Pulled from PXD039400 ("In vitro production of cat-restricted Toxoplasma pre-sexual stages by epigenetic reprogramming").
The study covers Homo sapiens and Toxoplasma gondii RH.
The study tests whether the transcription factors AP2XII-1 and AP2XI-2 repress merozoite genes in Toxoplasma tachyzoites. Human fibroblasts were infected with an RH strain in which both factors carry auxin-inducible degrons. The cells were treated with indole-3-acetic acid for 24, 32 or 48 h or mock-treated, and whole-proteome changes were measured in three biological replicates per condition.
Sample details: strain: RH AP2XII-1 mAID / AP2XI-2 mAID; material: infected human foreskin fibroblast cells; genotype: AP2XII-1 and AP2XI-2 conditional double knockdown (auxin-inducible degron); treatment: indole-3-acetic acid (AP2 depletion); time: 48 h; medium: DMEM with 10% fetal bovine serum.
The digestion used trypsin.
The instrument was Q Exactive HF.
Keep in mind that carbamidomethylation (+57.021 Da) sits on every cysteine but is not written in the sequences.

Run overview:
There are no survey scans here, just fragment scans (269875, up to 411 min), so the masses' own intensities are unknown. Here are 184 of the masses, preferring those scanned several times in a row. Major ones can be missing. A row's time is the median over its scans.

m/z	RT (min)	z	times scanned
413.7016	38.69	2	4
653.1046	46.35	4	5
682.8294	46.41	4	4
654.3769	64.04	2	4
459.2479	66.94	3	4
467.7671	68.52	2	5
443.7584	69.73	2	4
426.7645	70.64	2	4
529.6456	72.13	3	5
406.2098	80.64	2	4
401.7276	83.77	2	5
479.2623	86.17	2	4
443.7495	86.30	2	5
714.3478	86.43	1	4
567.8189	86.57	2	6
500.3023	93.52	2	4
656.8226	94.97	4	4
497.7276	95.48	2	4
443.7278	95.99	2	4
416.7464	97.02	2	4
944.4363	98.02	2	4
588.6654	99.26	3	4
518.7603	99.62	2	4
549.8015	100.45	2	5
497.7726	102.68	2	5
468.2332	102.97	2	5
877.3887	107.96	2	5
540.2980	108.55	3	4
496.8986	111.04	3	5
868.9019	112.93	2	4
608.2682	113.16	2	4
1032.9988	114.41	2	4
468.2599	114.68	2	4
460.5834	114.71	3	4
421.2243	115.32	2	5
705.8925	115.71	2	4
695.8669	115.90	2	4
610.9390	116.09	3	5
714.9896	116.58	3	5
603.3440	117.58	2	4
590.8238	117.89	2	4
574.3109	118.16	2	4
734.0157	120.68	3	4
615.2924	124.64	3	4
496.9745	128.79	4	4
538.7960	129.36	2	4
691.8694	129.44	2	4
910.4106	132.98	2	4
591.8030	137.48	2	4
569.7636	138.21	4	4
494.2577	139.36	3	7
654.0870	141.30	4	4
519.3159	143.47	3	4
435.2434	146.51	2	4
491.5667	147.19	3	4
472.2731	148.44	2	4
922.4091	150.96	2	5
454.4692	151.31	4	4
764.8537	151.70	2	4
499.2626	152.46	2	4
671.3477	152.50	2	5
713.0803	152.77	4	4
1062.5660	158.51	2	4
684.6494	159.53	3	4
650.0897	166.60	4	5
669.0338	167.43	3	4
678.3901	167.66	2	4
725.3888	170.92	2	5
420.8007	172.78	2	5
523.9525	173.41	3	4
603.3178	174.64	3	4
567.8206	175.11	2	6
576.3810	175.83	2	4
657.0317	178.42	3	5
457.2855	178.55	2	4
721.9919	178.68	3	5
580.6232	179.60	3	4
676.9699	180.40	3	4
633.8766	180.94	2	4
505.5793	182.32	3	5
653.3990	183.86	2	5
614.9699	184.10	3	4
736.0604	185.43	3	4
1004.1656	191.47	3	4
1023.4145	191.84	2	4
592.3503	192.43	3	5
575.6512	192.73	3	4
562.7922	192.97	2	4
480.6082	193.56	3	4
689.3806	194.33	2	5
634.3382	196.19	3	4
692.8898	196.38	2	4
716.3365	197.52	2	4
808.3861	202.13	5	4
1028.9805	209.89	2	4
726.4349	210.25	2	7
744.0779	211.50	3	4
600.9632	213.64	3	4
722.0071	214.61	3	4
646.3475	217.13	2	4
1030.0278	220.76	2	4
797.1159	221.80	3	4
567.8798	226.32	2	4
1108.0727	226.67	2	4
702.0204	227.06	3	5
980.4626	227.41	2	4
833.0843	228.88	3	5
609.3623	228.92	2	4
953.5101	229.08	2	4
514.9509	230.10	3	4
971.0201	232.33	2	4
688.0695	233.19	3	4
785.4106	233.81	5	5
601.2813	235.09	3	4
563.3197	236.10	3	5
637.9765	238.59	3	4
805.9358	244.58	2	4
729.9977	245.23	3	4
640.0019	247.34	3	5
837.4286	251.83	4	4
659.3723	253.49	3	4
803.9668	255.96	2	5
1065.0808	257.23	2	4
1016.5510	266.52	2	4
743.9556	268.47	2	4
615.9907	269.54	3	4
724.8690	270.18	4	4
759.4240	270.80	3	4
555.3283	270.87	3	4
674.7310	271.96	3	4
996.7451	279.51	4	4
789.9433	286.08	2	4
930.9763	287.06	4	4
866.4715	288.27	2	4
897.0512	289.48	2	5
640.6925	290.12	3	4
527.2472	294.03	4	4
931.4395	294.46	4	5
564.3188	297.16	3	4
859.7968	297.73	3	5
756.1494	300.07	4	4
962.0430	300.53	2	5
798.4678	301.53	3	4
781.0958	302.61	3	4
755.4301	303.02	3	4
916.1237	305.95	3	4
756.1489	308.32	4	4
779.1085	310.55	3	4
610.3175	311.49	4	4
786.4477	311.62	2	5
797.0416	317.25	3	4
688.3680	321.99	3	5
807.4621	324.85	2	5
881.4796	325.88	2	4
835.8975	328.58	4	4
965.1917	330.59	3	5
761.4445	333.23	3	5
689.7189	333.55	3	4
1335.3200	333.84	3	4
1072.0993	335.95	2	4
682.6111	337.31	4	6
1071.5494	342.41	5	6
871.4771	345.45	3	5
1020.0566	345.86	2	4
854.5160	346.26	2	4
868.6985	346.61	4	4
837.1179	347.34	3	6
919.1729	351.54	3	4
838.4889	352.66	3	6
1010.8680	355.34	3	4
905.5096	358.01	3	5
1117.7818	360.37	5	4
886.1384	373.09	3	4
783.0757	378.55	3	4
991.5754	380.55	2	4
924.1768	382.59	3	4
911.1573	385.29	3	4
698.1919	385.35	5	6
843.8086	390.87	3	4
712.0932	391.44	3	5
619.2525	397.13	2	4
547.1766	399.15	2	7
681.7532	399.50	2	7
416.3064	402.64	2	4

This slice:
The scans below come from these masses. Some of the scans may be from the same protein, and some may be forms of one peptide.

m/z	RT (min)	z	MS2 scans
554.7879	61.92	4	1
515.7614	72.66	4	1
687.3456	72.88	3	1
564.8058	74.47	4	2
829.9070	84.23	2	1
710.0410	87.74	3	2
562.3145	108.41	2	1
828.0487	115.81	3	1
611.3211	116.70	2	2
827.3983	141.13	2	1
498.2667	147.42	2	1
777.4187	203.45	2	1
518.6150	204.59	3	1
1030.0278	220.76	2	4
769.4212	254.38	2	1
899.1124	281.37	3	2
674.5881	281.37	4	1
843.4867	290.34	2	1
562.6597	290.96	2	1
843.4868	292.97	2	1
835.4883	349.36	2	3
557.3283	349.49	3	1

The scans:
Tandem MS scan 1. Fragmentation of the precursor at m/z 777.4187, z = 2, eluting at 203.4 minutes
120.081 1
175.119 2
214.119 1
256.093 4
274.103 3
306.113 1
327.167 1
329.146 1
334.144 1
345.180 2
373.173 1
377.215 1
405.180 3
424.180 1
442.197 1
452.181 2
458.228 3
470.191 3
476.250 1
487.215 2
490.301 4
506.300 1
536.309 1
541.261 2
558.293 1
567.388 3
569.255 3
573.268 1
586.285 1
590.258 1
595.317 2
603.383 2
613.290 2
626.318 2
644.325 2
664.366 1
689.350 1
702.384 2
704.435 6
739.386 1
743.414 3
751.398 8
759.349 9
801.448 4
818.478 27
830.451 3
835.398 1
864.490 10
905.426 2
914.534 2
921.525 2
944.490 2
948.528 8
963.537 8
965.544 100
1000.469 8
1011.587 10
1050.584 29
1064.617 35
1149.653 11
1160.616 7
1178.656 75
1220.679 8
Best candidate: VSM(ox)AVSVLSQELFK
ID confidence: very high
Fragment annotation:
mz,ion
120.081,F immonium
334.144,b3
405.180,b4
536.309,y4
573.268,b6-H2O
664.366,y5
751.398,y6
864.490,y7
1050.584,y9
1149.653,y10
1220.679,y11
Probably co-isolated: GTDVNVFNTILTTR (2+), giving y1 175.119, b3 274.103, b4 373.173, y3 377.215, b5 487.215, y4 490.301, b6 586.285, y5 603.383, y6 704.435, y7 818.478, y8 965.544, y9 1064.617, y10 1178.656

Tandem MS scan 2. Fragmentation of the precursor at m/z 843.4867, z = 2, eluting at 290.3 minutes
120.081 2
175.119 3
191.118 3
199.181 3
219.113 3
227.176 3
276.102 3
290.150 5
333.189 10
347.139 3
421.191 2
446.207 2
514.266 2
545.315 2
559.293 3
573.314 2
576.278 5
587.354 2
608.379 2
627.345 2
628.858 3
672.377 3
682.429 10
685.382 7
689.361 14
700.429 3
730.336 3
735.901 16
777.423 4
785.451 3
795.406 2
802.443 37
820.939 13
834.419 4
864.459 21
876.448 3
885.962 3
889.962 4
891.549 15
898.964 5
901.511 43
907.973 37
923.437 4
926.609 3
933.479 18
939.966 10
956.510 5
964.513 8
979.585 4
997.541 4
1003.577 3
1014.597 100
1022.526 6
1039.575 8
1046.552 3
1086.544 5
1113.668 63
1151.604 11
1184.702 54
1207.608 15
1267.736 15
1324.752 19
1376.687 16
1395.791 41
Best candidate: LLAGM(ox)AVLVLLQDGTR
ID confidence: very high
Fragment annotation:
mz,ion
175.119,y1
199.181,a2
227.176,b2
276.102,AGM(ox) internal
333.189,y3
347.139,AGM(ox)A internal
545.315,a6
573.314,b6
576.278,y5
608.379,b7-CH4SO
672.377,b7
689.361,y6
802.443,y7
901.511,y8
1014.597,y9
1113.668,y10
1184.702,y11
1267.736,y12-CH4SO
1395.791,y14-CH4SO
Probably co-isolated: AFAMIIDKLEEDISSSM(ox)TNSTAASRPPVTLR (4+), giving b2 219.113, b3 290.150, b4 421.191, y6 682.429, b12 1376.687

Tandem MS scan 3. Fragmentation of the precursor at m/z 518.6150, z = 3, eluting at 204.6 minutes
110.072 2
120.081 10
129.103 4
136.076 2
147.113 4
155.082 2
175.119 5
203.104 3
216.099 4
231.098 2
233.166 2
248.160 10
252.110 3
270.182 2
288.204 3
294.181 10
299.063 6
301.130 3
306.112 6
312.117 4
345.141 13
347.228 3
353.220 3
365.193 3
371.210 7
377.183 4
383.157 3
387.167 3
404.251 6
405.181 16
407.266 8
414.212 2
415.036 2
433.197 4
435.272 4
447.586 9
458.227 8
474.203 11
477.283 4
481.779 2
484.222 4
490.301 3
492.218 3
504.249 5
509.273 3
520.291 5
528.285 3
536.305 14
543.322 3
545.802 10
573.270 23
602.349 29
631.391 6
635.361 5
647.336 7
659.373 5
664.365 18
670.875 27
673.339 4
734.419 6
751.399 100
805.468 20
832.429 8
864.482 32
Same neutral mass as scan 1, in a different charge state. The peaks in common include that scan's b4, y4, y5, y6 and y7.
Best candidate: VSM(ox)AVSVLSQELFK
ID confidence: very high
Fragment annotation:
mz,ion
120.081,F immonium
129.103,y1-H2O
147.113,y1
216.099,SQ internal
294.181,y2
306.112,SM(ox)A internal
345.141,SQE internal
377.183,a4
387.167,b4-H2O
405.181,b4
407.266,y3
458.227,LSQE internal
504.249,b5
536.305,y4
573.270,b6-H2O
647.336,y5-NH3
664.365,y5
751.399,y6
864.482,y7

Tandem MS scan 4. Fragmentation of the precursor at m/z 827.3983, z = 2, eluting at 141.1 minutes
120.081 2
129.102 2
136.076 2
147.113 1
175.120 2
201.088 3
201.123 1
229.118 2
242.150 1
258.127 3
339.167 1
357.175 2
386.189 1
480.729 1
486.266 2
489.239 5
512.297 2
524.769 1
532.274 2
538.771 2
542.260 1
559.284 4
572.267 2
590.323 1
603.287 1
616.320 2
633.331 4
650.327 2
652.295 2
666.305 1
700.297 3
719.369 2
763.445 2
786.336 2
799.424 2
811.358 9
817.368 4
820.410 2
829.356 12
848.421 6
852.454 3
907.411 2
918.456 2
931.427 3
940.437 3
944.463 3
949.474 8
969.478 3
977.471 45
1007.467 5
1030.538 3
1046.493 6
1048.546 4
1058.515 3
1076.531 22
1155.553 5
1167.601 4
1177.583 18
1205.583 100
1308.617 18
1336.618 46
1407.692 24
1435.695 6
Best candidate: SRLEFSQEVEMVEA
ID confidence: very high
Fragment annotation:
mz,ion
120.081,F immonium
201.088,y2-H2O
201.123,EV-CO internal
229.118,EV internal
339.167,QEV-H2O internal
357.175,QEV internal
480.729,b8-NH3++
486.266,b4
489.239,b8++
538.771,b9++
603.287,b10++
616.320,b5-NH3
633.331,b5
848.421,b7
949.474,a8
977.471,b8
1048.546,a9
1058.515,b9-H2O
1076.531,b9
1177.583,a10
1205.583,b10
1308.617,a11
1336.618,b11
1407.692,a12
1435.695,b12

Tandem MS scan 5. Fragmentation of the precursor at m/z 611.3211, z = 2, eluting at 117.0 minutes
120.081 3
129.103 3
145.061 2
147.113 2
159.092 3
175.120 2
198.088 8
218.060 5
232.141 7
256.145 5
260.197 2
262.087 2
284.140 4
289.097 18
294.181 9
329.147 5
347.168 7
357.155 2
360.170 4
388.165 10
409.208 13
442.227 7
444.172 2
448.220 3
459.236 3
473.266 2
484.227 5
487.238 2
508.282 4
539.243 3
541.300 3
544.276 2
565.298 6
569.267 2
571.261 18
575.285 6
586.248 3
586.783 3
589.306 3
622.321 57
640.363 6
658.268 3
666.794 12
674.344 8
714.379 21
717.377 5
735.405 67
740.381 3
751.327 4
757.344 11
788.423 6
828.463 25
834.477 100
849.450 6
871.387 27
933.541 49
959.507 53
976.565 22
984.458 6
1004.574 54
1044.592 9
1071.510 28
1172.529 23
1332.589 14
Best candidate: GCAVVLGGVDFK
ID confidence: very high
Fragment annotation:
mz,ion
120.081,F immonium
129.103,y1-H2O
147.113,y1
218.060,b2
289.097,b3
294.181,y2
329.147,GGVD internal
360.170,a4
388.165,b4
409.208,y3
459.236,a5
487.238,b5
508.282,y4
565.298,y5
622.321,y6
735.405,y7
834.477,y8
933.541,y9
1004.574,y10

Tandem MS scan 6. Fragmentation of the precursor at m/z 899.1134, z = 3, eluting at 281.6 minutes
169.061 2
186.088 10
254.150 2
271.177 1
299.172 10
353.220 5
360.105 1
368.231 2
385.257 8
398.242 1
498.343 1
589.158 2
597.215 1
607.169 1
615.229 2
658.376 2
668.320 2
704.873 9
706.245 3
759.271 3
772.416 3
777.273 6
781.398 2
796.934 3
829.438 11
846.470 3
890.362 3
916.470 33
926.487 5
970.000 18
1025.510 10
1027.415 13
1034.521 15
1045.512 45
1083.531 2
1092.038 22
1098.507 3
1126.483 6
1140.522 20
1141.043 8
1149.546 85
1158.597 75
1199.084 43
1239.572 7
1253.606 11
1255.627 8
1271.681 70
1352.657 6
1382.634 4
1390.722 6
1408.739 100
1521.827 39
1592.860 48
Best candidate: ANLVDDESCVALHLLESGNCIPLR
ID confidence: very high
Fragment annotation:
mz,ion
169.061,b2-NH3
186.088,b2
271.177,a3
299.172,b3
360.105,DDE internal
368.231,y3-NH3
385.257,y3
398.242,b4
498.343,y4
658.376,y5
704.873,y12++
772.416,y6
796.934,y14++
829.438,y7
846.470,y15++
916.470,y8
926.487,y16++
970.000,y17++
1025.510,y18-H2O++
1034.521,y18++
1045.512,y9
1083.531,y19-NH3++
1092.038,y19++
1141.043,y20-NH3++
1149.546,y20++
1158.597,y10
1199.084,y21++
1255.627,y22++
1271.681,y11
1390.722,y12-H2O
1408.739,y12
1521.827,y13
1592.860,y14

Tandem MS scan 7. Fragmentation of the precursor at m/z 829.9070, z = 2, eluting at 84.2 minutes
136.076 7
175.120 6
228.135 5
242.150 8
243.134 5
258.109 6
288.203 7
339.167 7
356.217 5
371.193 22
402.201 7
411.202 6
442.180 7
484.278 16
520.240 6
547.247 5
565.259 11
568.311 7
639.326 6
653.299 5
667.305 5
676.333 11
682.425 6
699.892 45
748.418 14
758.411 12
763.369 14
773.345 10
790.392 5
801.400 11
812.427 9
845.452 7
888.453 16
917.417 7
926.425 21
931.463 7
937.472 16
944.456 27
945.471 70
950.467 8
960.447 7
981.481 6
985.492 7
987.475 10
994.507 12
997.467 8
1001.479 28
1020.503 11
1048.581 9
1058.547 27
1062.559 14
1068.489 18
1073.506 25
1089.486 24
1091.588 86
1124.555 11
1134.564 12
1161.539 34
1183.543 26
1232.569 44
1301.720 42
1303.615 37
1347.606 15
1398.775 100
Best candidate: ELLETEEASAGPAWR
ID confidence: very low
Fragment annotation:
mz,ion
175.120,y1
243.134,b2
356.217,b3
944.456,y9
1073.506,b10
1303.615,y12

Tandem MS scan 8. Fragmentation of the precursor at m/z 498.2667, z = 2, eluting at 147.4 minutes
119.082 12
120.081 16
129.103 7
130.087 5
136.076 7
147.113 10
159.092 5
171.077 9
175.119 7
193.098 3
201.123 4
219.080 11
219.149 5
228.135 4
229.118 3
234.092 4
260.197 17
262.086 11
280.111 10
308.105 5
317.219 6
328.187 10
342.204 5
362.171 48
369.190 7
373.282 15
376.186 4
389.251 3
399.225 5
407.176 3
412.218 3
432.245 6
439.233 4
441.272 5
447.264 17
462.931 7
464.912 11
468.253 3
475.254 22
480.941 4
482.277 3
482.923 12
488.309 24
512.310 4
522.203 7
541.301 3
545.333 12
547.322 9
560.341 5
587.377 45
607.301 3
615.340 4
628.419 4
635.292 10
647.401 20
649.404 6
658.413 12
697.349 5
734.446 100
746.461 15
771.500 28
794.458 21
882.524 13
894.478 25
Best candidate: TCFVDLLK
ID confidence: very high
Fragment annotation:
mz,ion
120.081,F immonium
129.103,y1-H2O
130.087,y1-NH3
147.113,y1
234.092,a2
260.197,y2
262.086,b2
328.187,VDL internal
342.204,DLL internal
362.171,FVD internal
373.282,y3
407.176,CFV internal
439.233,y7-NH3++
441.272,VDLL internal
475.254,FVDL internal
488.309,y4
522.203,CFVD internal
587.377,y5
734.446,y6
894.478,y7

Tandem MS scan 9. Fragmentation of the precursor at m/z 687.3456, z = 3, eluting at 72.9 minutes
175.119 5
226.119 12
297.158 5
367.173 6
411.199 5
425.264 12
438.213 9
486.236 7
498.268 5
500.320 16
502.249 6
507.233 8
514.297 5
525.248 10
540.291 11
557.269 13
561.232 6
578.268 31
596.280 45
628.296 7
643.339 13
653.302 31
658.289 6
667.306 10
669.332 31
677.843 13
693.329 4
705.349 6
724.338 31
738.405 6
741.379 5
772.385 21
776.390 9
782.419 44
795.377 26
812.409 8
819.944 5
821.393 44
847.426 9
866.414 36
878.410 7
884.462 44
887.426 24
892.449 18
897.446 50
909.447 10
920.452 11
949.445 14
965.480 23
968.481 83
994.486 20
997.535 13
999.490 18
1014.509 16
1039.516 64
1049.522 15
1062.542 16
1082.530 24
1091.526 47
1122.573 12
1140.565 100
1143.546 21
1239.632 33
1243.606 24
Best candidate: ASHAASAPQVTAADIEDLHR
ID confidence: very high
Fragment annotation:
mz,ion
175.119,y1
226.119,PQ internal
297.158,APQ internal
367.173,b4
411.199,b9++
425.264,y3
438.213,b5
502.249,b11-H2O++
507.233,b6-H2O
525.248,b6
540.291,y4
578.268,b7-H2O
596.280,b7
669.332,y5
693.329,b8
782.419,y6
821.393,b9
847.426,y16++
866.414,b18-NH3++
897.446,y7
920.452,b10
968.481,y8
1039.516,y9
1140.565,y10
1239.632,y11
Probably co-isolated: M(ox)LQDGPPPLPQAAAGGGSGYR (3+), giving b5 561.232, y7 653.302, b6 658.289, y8 724.338, y9 795.377, b9 965.480, y12 1091.526

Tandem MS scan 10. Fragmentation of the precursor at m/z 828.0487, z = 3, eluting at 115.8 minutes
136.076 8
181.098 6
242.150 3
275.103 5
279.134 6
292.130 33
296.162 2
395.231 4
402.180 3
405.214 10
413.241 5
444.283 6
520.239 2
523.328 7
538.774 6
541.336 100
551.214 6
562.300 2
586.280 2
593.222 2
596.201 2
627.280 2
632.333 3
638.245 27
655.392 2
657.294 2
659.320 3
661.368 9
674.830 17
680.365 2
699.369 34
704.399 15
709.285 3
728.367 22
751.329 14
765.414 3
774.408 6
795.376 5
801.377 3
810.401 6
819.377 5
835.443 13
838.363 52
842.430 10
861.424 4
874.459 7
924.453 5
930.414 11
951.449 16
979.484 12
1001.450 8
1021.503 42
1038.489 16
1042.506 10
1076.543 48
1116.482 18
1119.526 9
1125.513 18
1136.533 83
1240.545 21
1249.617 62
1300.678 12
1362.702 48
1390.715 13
Best candidate: LQCILHYNEADSSLSISCEDK
ID confidence: very high
Fragment annotation:
mz,ion
136.076,Y immonium
242.150,b2
402.180,b3
551.214,y4
586.280,b9++
638.245,y5
751.329,y6
765.414,b6
838.363,y7
951.449,y8
1038.489,y9
1042.506,b8
1125.513,y10
1240.545,y11
Probably co-isolated: YQIIDGEMYPPTVK (2+), giving b2 292.130, b3 405.214, y4 444.283, y5 541.336, y6 704.399, y7 835.443, y9 1021.503, y10 1136.533, y11 1249.617, y12 1362.702

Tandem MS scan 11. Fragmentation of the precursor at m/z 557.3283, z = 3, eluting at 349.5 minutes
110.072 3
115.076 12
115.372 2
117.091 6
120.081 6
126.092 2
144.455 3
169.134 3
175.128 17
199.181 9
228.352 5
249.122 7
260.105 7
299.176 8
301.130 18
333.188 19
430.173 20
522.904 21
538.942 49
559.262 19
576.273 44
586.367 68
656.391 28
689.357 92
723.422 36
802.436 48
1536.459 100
Relative to scan 2, the neutral mass is about 16.00 Da lighter. Recurring here: that scan's y3, y5, y6 and y7.
Best candidate: LLAGMAVLVLLQDGTR
ID confidence: high
Fragment annotation:
mz,ion
199.181,a2
260.105,AGM internal
333.188,y3
576.273,y5
689.357,y6
802.436,y7

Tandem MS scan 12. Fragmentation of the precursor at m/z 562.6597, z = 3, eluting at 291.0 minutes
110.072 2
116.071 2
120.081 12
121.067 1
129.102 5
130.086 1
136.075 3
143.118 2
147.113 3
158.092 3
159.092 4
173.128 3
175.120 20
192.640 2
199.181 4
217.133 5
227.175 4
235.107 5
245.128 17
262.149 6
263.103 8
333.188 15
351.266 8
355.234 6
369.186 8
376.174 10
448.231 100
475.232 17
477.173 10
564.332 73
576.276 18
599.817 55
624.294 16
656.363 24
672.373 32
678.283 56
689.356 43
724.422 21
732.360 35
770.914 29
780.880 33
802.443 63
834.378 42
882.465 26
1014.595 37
Same neutral mass as scan 2, in a different charge state. Shared peaks include scan 2's b2, b7, y1, y3, y5, y6, y7 and y9.
Best candidate: LLAGM(ox)AVLVLLQDGTR
ID confidence: very high
Fragment annotation:
mz,ion
158.092,y1-NH3
175.120,y1
199.181,a2
227.175,b2
333.188,y3
355.234,b4
576.276,y5
672.373,b7
689.356,y6
802.443,y7
1014.595,y9

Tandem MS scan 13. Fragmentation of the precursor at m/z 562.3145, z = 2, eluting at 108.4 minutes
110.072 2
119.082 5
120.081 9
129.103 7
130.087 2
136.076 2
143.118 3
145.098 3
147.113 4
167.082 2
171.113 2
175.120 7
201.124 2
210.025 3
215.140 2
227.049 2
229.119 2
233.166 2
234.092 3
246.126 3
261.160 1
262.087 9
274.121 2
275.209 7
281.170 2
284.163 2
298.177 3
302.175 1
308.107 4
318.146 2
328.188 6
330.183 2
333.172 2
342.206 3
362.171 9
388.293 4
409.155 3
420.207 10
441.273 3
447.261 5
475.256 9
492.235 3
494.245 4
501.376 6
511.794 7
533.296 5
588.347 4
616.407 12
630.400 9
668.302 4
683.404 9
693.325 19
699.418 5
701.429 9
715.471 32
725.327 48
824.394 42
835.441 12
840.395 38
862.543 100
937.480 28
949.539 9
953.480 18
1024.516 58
Against scan 8, this peptide measures about 128.10 Da heavier. Recurring here: that scan's b2 and y1. Moved by the same mass: scan 8's y2 to 388.293 (y3 here), y3 to 501.376 (y4 here), y4 to 616.407 (y5 here), y5 to 715.471 (y6 here), y6 to 862.543 (y7 here).
Best candidate: TCFVDLLKK
ID confidence: very high
Fragment annotation:
mz,ion
120.081,F immonium
129.103,y1-H2O
130.087,y1-NH3
147.113,y1
234.092,a2
262.087,b2
275.209,y2
328.188,VDL internal
342.206,DLL internal
362.171,FVD internal
388.293,y3
409.155,b3
441.273,VDLL internal
475.256,FVDL internal
501.376,y4
511.794,y8++
616.407,y5
715.471,y6
862.543,y7
Probably co-isolated: AVIFCLSADK (2+), giving b2 171.113, y4 420.207, y5 533.296, y6 693.325, y7 840.395, y8 953.480

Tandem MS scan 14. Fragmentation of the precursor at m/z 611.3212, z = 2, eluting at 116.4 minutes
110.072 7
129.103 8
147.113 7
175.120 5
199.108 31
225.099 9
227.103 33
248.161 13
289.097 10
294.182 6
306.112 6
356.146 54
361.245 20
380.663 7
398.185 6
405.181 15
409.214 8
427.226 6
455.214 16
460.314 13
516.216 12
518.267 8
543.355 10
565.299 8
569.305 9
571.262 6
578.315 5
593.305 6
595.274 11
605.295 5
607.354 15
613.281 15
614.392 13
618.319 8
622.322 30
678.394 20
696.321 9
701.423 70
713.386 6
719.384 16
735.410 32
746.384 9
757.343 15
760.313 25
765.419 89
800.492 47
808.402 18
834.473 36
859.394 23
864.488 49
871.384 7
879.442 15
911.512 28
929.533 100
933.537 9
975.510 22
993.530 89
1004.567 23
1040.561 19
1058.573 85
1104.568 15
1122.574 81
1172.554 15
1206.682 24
Same precursor as scan 5. Shared peaks include that scan's b3, y1, y2, y5, y6, y7, y8 and y9.
Best candidate: GCAVVLGGVDFK
ID confidence: high
Fragment annotation:
mz,ion
129.103,y1-H2O
147.113,y1
289.097,b3
294.182,y2
565.299,y5
605.295,y6-NH3
622.322,y6
735.410,y7
834.473,y8
933.537,y9
Probably co-isolated: SGAPWCTSLNWSHDGR (3+), giving y1 175.120, y5 571.262, y6 757.343, b7 760.313, y7 871.384, y10 1172.554

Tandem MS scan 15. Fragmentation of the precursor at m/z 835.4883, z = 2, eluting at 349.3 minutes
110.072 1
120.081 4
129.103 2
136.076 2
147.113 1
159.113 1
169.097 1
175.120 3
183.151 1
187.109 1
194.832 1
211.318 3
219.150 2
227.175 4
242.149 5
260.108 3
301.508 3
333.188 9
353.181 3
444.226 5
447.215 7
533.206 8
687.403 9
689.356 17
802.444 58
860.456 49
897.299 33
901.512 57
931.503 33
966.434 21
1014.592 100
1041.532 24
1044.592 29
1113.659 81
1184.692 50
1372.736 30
The same neutral mass as scan 11, in a different charge state and at about the same time. Shared peaks include scan 11's y3, y6 and y7.
Best candidate: LLAGMAVLVLLQDGTR
ID confidence: very high
Fragment annotation:
mz,ion
175.120,y1
227.175,b2
242.149,LQ internal
260.108,AGM internal
333.188,y3
689.356,y6
802.444,y7
901.512,y8
1014.592,y9
1113.659,y10
1184.692,y11

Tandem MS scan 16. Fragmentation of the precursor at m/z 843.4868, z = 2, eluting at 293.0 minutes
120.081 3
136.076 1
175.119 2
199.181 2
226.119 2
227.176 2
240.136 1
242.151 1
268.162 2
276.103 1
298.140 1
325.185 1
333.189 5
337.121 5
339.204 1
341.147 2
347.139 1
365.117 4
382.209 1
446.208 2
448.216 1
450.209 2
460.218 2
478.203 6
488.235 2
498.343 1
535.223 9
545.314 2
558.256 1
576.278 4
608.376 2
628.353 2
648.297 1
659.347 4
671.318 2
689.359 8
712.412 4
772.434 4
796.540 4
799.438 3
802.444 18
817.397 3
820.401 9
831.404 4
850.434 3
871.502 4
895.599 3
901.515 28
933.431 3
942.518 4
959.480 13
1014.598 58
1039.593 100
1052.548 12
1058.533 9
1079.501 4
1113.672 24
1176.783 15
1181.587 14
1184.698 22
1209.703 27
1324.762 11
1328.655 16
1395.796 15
The same precursor as scan 2, but 3 min later. The peaks in common include scan 2's y3, y5, y6, y7, y8, y9, y10 and y11.
Best candidate: LLAGM(ox)AVLVLLQDGTR
ID confidence: very high
Fragment annotation:
mz,ion
175.119,y1
199.181,a2
227.176,b2
242.151,LAG internal
276.103,AGM(ox) internal
333.189,y3
347.139,AGM(ox)A internal
448.216,y4
576.278,y5
608.376,b7-CH4SO
689.359,y6
802.444,y7
901.515,y8
1014.598,y9
1113.672,y10
1184.698,y11
1324.762,y13-CH4SO
1395.796,y14-CH4SO

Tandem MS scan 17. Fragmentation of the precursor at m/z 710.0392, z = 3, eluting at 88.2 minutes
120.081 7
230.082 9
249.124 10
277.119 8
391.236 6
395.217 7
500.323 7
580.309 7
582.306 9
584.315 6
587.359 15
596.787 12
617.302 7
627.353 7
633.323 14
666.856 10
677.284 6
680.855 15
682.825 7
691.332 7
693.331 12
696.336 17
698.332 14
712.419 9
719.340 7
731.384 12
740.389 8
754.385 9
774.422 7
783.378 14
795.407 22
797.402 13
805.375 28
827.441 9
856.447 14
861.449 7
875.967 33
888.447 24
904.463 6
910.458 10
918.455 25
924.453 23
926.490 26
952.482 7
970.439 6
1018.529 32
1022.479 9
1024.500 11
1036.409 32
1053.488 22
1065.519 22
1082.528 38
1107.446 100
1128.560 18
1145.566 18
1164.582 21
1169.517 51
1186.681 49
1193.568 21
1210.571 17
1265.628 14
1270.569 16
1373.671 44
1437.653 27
Best candidate: FETPTQRPFQATHPVFPK
ID confidence: low
Fragment annotation:
mz,ion
120.081,F immonium
249.124,a2
277.119,b2
391.236,y3
584.315,y15+++
587.359,y5
827.441,y14++
875.967,y15++
926.490,y16++

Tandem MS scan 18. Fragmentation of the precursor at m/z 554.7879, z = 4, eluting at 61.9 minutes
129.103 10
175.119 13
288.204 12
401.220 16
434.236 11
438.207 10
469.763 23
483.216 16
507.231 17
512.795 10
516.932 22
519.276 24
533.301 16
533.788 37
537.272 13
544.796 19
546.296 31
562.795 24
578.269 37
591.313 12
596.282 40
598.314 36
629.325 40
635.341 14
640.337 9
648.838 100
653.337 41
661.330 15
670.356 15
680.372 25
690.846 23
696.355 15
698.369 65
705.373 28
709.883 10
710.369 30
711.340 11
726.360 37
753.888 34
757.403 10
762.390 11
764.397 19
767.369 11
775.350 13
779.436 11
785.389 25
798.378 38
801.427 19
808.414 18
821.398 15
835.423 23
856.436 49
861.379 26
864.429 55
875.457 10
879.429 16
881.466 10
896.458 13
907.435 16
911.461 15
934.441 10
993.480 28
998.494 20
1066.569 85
Compared with scan 9, this peptide measures about 156.11 Da heavier. Recurring here: scan 9's b5, b7, b9 and y1.
Best candidate: ASHAASAPQVTAADIEDLHRR
ID confidence: very high
Fragment annotation:
mz,ion
175.119,y1
438.207,b5
469.763,y7++
507.231,b6-H2O
562.795,y9++
578.269,b7-H2O
596.282,b7
598.314,y10++
648.838,y11++
696.355,b15++
698.369,y12++
753.888,y13-NH3++
762.390,y13++
808.414,y6-NH3
821.398,b9
934.441,b19-H2O++

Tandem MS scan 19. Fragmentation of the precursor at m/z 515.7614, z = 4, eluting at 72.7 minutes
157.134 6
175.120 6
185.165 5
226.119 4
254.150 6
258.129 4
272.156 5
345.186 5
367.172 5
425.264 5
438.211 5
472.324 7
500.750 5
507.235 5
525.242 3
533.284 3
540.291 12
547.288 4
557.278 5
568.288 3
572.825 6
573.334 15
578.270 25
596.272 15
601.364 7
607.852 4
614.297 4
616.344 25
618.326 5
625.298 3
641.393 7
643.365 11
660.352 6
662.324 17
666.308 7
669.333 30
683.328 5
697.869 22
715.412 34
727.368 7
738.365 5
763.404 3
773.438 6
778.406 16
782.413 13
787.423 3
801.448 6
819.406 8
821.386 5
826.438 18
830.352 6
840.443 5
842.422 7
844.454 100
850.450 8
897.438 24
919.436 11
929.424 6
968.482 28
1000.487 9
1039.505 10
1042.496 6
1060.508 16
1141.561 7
Same neutral mass as scan 9, at another charge and at about the same time. The peaks in common include that scan's y1, y3, y4, y5, y6, y7, y8 and y9.
Best candidate: ASHAASAPQVTAADIEDLHR
ID confidence: very high
Fragment annotation:
mz,ion
175.120,y1
367.172,b4
425.264,y3
438.211,b5
507.235,b6-H2O
525.242,b6
540.291,y4
568.288,a7
578.270,b7-H2O
596.272,b7
669.333,y5
782.413,y6
821.386,b9
897.438,y7
968.482,y8
1039.505,y9

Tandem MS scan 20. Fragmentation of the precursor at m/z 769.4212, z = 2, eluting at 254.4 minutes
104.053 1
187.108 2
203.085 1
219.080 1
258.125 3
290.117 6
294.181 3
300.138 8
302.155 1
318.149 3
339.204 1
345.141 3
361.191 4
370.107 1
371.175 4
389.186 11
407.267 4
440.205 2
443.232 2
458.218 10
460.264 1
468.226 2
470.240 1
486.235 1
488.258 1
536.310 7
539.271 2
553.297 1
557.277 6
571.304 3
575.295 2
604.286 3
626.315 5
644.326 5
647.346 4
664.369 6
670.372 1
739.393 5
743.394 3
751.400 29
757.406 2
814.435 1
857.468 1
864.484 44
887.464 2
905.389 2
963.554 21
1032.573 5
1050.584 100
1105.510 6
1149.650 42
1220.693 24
Relative to scan 1, this peptide measures about 15.99 Da lighter. Shared peaks include scan 1's y4, y5, y6, y7, y9, y10 and y11. Moved by the same mass: scan 1's b3 to 318.149, b4 to 389.186.
Best candidate: VSMAVSVLSQELFK
ID confidence: very high
Fragment annotation:
mz,ion
104.053,M immonium
187.108,b2
203.085,MA internal
219.080,SM internal
290.117,SMA internal
294.181,y2
300.138,b3-H2O
302.155,MAV internal
318.149,b3
345.141,SQE internal
361.191,a4
371.175,b4-H2O
389.186,b4
407.267,y3
470.240,b5-H2O
488.258,b5
536.310,y4
557.277,b6-H2O
647.346,y5-NH3
664.369,y5
751.400,y6
864.484,y7
963.554,y8
1032.573,y9-H2O
1050.584,y9
1149.650,y10
1220.693,y11

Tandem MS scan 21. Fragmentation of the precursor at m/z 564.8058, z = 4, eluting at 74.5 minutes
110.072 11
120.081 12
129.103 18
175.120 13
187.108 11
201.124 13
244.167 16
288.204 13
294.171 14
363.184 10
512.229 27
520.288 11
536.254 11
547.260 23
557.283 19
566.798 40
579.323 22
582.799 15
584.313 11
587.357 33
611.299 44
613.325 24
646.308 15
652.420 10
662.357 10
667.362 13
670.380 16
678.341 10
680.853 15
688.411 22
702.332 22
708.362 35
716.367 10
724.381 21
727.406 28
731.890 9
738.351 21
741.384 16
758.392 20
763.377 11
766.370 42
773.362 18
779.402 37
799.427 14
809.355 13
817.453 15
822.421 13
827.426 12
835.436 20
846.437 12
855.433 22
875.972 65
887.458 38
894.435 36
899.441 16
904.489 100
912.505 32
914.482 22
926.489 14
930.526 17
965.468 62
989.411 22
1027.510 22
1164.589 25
Best candidate: KFETPTQRPFQATHPVFPK
ID confidence: high
Fragment annotation:
mz,ion
110.072,H immonium
120.081,F immonium
129.103,y1-H2O
244.167,y2
557.283,b14+++
584.313,y15+++
587.357,y5
680.853,b11++
716.367,b12++
758.392,b13-NH3++
835.436,b14++
875.972,y15++
926.489,y16++

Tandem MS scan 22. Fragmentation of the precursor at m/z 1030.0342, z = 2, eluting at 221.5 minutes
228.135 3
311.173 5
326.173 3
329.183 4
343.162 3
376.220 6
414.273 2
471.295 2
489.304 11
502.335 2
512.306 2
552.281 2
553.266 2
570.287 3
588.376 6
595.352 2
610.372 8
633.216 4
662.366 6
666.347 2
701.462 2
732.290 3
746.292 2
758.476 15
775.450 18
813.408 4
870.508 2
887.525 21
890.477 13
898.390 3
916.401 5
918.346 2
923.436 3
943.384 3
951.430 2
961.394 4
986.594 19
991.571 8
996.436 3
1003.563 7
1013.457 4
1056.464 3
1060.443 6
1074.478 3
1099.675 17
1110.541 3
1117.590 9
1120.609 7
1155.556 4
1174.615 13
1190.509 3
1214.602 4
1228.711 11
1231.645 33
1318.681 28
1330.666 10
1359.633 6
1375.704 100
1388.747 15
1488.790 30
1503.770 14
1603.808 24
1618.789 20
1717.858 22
Best candidate: AGVLNDLGSGGNIDLCIITR at M+1
ID confidence: very high
Fragment annotation:
mz,ion
228.135,b3
343.162,LND internal
502.335,y4
552.281,b6-H2O
553.266,b6-NH3
570.287,b6
662.366,y5
666.347,b7-NH3
775.450,y6
890.477,y7
1003.563,y8
1117.590,y9
1174.615,y10
1231.645,y11
1318.681,y12
1375.704,y13
1488.790,y14
1603.808,y15
1717.858,y16

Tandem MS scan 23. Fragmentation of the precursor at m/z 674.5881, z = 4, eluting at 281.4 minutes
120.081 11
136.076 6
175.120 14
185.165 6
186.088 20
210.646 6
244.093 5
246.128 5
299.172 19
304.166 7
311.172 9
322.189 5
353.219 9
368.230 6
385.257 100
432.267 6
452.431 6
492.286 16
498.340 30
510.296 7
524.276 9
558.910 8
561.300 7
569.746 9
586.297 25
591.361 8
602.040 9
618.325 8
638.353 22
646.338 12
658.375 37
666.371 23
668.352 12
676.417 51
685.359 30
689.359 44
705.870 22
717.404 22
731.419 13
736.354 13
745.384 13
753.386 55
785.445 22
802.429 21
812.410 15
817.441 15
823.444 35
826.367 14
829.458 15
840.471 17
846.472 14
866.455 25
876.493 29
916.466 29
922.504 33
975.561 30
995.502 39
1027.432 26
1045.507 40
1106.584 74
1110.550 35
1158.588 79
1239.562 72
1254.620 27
The same neutral mass as scan 6, in a different charge state and at about the same time. Shared peaks include scan 6's b3, y3, y4, y5, y8, y9, y10 and y15++.
Best candidate: ANLVDDESCVALHLLESGNCIPLR
ID confidence: high
Fragment annotation:
mz,ion
175.120,y1
186.088,b2
299.172,b3
322.189,ALH internal
368.230,y3-NH3
385.257,y3
498.340,y4
658.375,y5
812.410,y7-NH3
826.367,b8-H2O
846.472,y15++
916.466,y8
1045.507,y9
1158.588,y10
Probably co-isolated: VFGAPNVVEDEIDQYLSK (3+), giving b3 304.166, y4 510.296, b6 586.297, y5 638.353, y8 995.502

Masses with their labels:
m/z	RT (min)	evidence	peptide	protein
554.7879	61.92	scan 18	ASHAASAPQVTAADIEDLHRR	IMC sub-compartment protein ISP1 (B9PKK4)
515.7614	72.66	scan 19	ASHAASAPQVTAADIEDLHR	IMC sub-compartment protein ISP1 (B9PKK4)
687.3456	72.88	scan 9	ASHAASAPQVTAADIEDLHR	IMC sub-compartment protein ISP1 (B9PKK4)
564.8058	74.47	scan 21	KFETPTQRPFQATHPVFPK	proteasome endopeptidase complex (B6KVJ3)
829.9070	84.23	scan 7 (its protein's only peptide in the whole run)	ELLETEEASAGPAWR (only a guess)	4-diphosphocytidyl-2-C-methyl-D-erythritol kinase, putative (B9QMG4), if the peptide is right (rests on one peptide)
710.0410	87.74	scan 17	FETPTQRPFQATHPVFPK (uncertain)	proteasome endopeptidase complex (B6KVJ3), if the peptide is right
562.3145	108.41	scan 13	TCFVDLLKK	IMC sub-compartment protein ISP1 (B9PKK4)
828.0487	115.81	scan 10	LQCILHYNEADSSLSISCEDK	IMC sub-compartment protein ISP1 (B9PKK4)
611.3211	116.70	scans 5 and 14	GCAVVLGGVDFK	proteasome endopeptidase complex (B6KVJ3)
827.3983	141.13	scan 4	SRLEFSQEVEMVEA	proteasome endopeptidase complex (B6KVJ3)
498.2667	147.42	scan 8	TCFVDLLK	IMC sub-compartment protein ISP1 (B9PKK4)
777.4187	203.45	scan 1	VSM(ox)AVSVLSQELFK	proteasome endopeptidase complex (B6KVJ3)
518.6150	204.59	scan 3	VSM(ox)AVSVLSQELFK	proteasome endopeptidase complex (B6KVJ3)
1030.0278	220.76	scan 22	AGVLNDLGSGGNIDLCIITR at M+1	proteasome endopeptidase complex (B6KVJ3)
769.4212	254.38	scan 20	VSMAVSVLSQELFK	proteasome endopeptidase complex (B6KVJ3)
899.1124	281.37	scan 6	ANLVDDESCVALHLLESGNCIPLR	IMC sub-compartment protein ISP1 (B9PKK4)
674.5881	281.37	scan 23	ANLVDDESCVALHLLESGNCIPLR	IMC sub-compartment protein ISP1 (B9PKK4)
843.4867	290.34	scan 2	LLAGM(ox)AVLVLLQDGTR	IMC sub-compartment protein ISP1 (B9PKK4)
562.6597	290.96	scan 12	LLAGM(ox)AVLVLLQDGTR	IMC sub-compartment protein ISP1 (B9PKK4)
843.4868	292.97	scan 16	LLAGM(ox)AVLVLLQDGTR	IMC sub-compartment protein ISP1 (B9PKK4)
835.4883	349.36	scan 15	LLAGMAVLVLLQDGTR	IMC sub-compartment protein ISP1 (B9PKK4)
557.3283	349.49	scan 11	LLAGMAVLVLLQDGTR	IMC sub-compartment protein ISP1 (B9PKK4)

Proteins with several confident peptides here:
- Scans 1, 3, 4, 5, 14, 20, 21 and 22: 5 peptides of proteasome endopeptidase complex (BN1205_050900, B6KVJ3, Toxoplasma gondii). These scans cover residues 210-223, 229-240, 295-314, 322-340 and 355-368 of its 368 residues. Scan 17 may belong here too.
- Scans 2, 6, 8, 9, 10, 11, 12, 13, 15, 16, 18, 19 and 23: 7 peptides of IMC sub-compartment protein ISP1 (BN1205_073560, B9PKK4, Toxoplasma gondii). These scans cover residues 51-108, 134-157 and 165-173 of its 176 residues.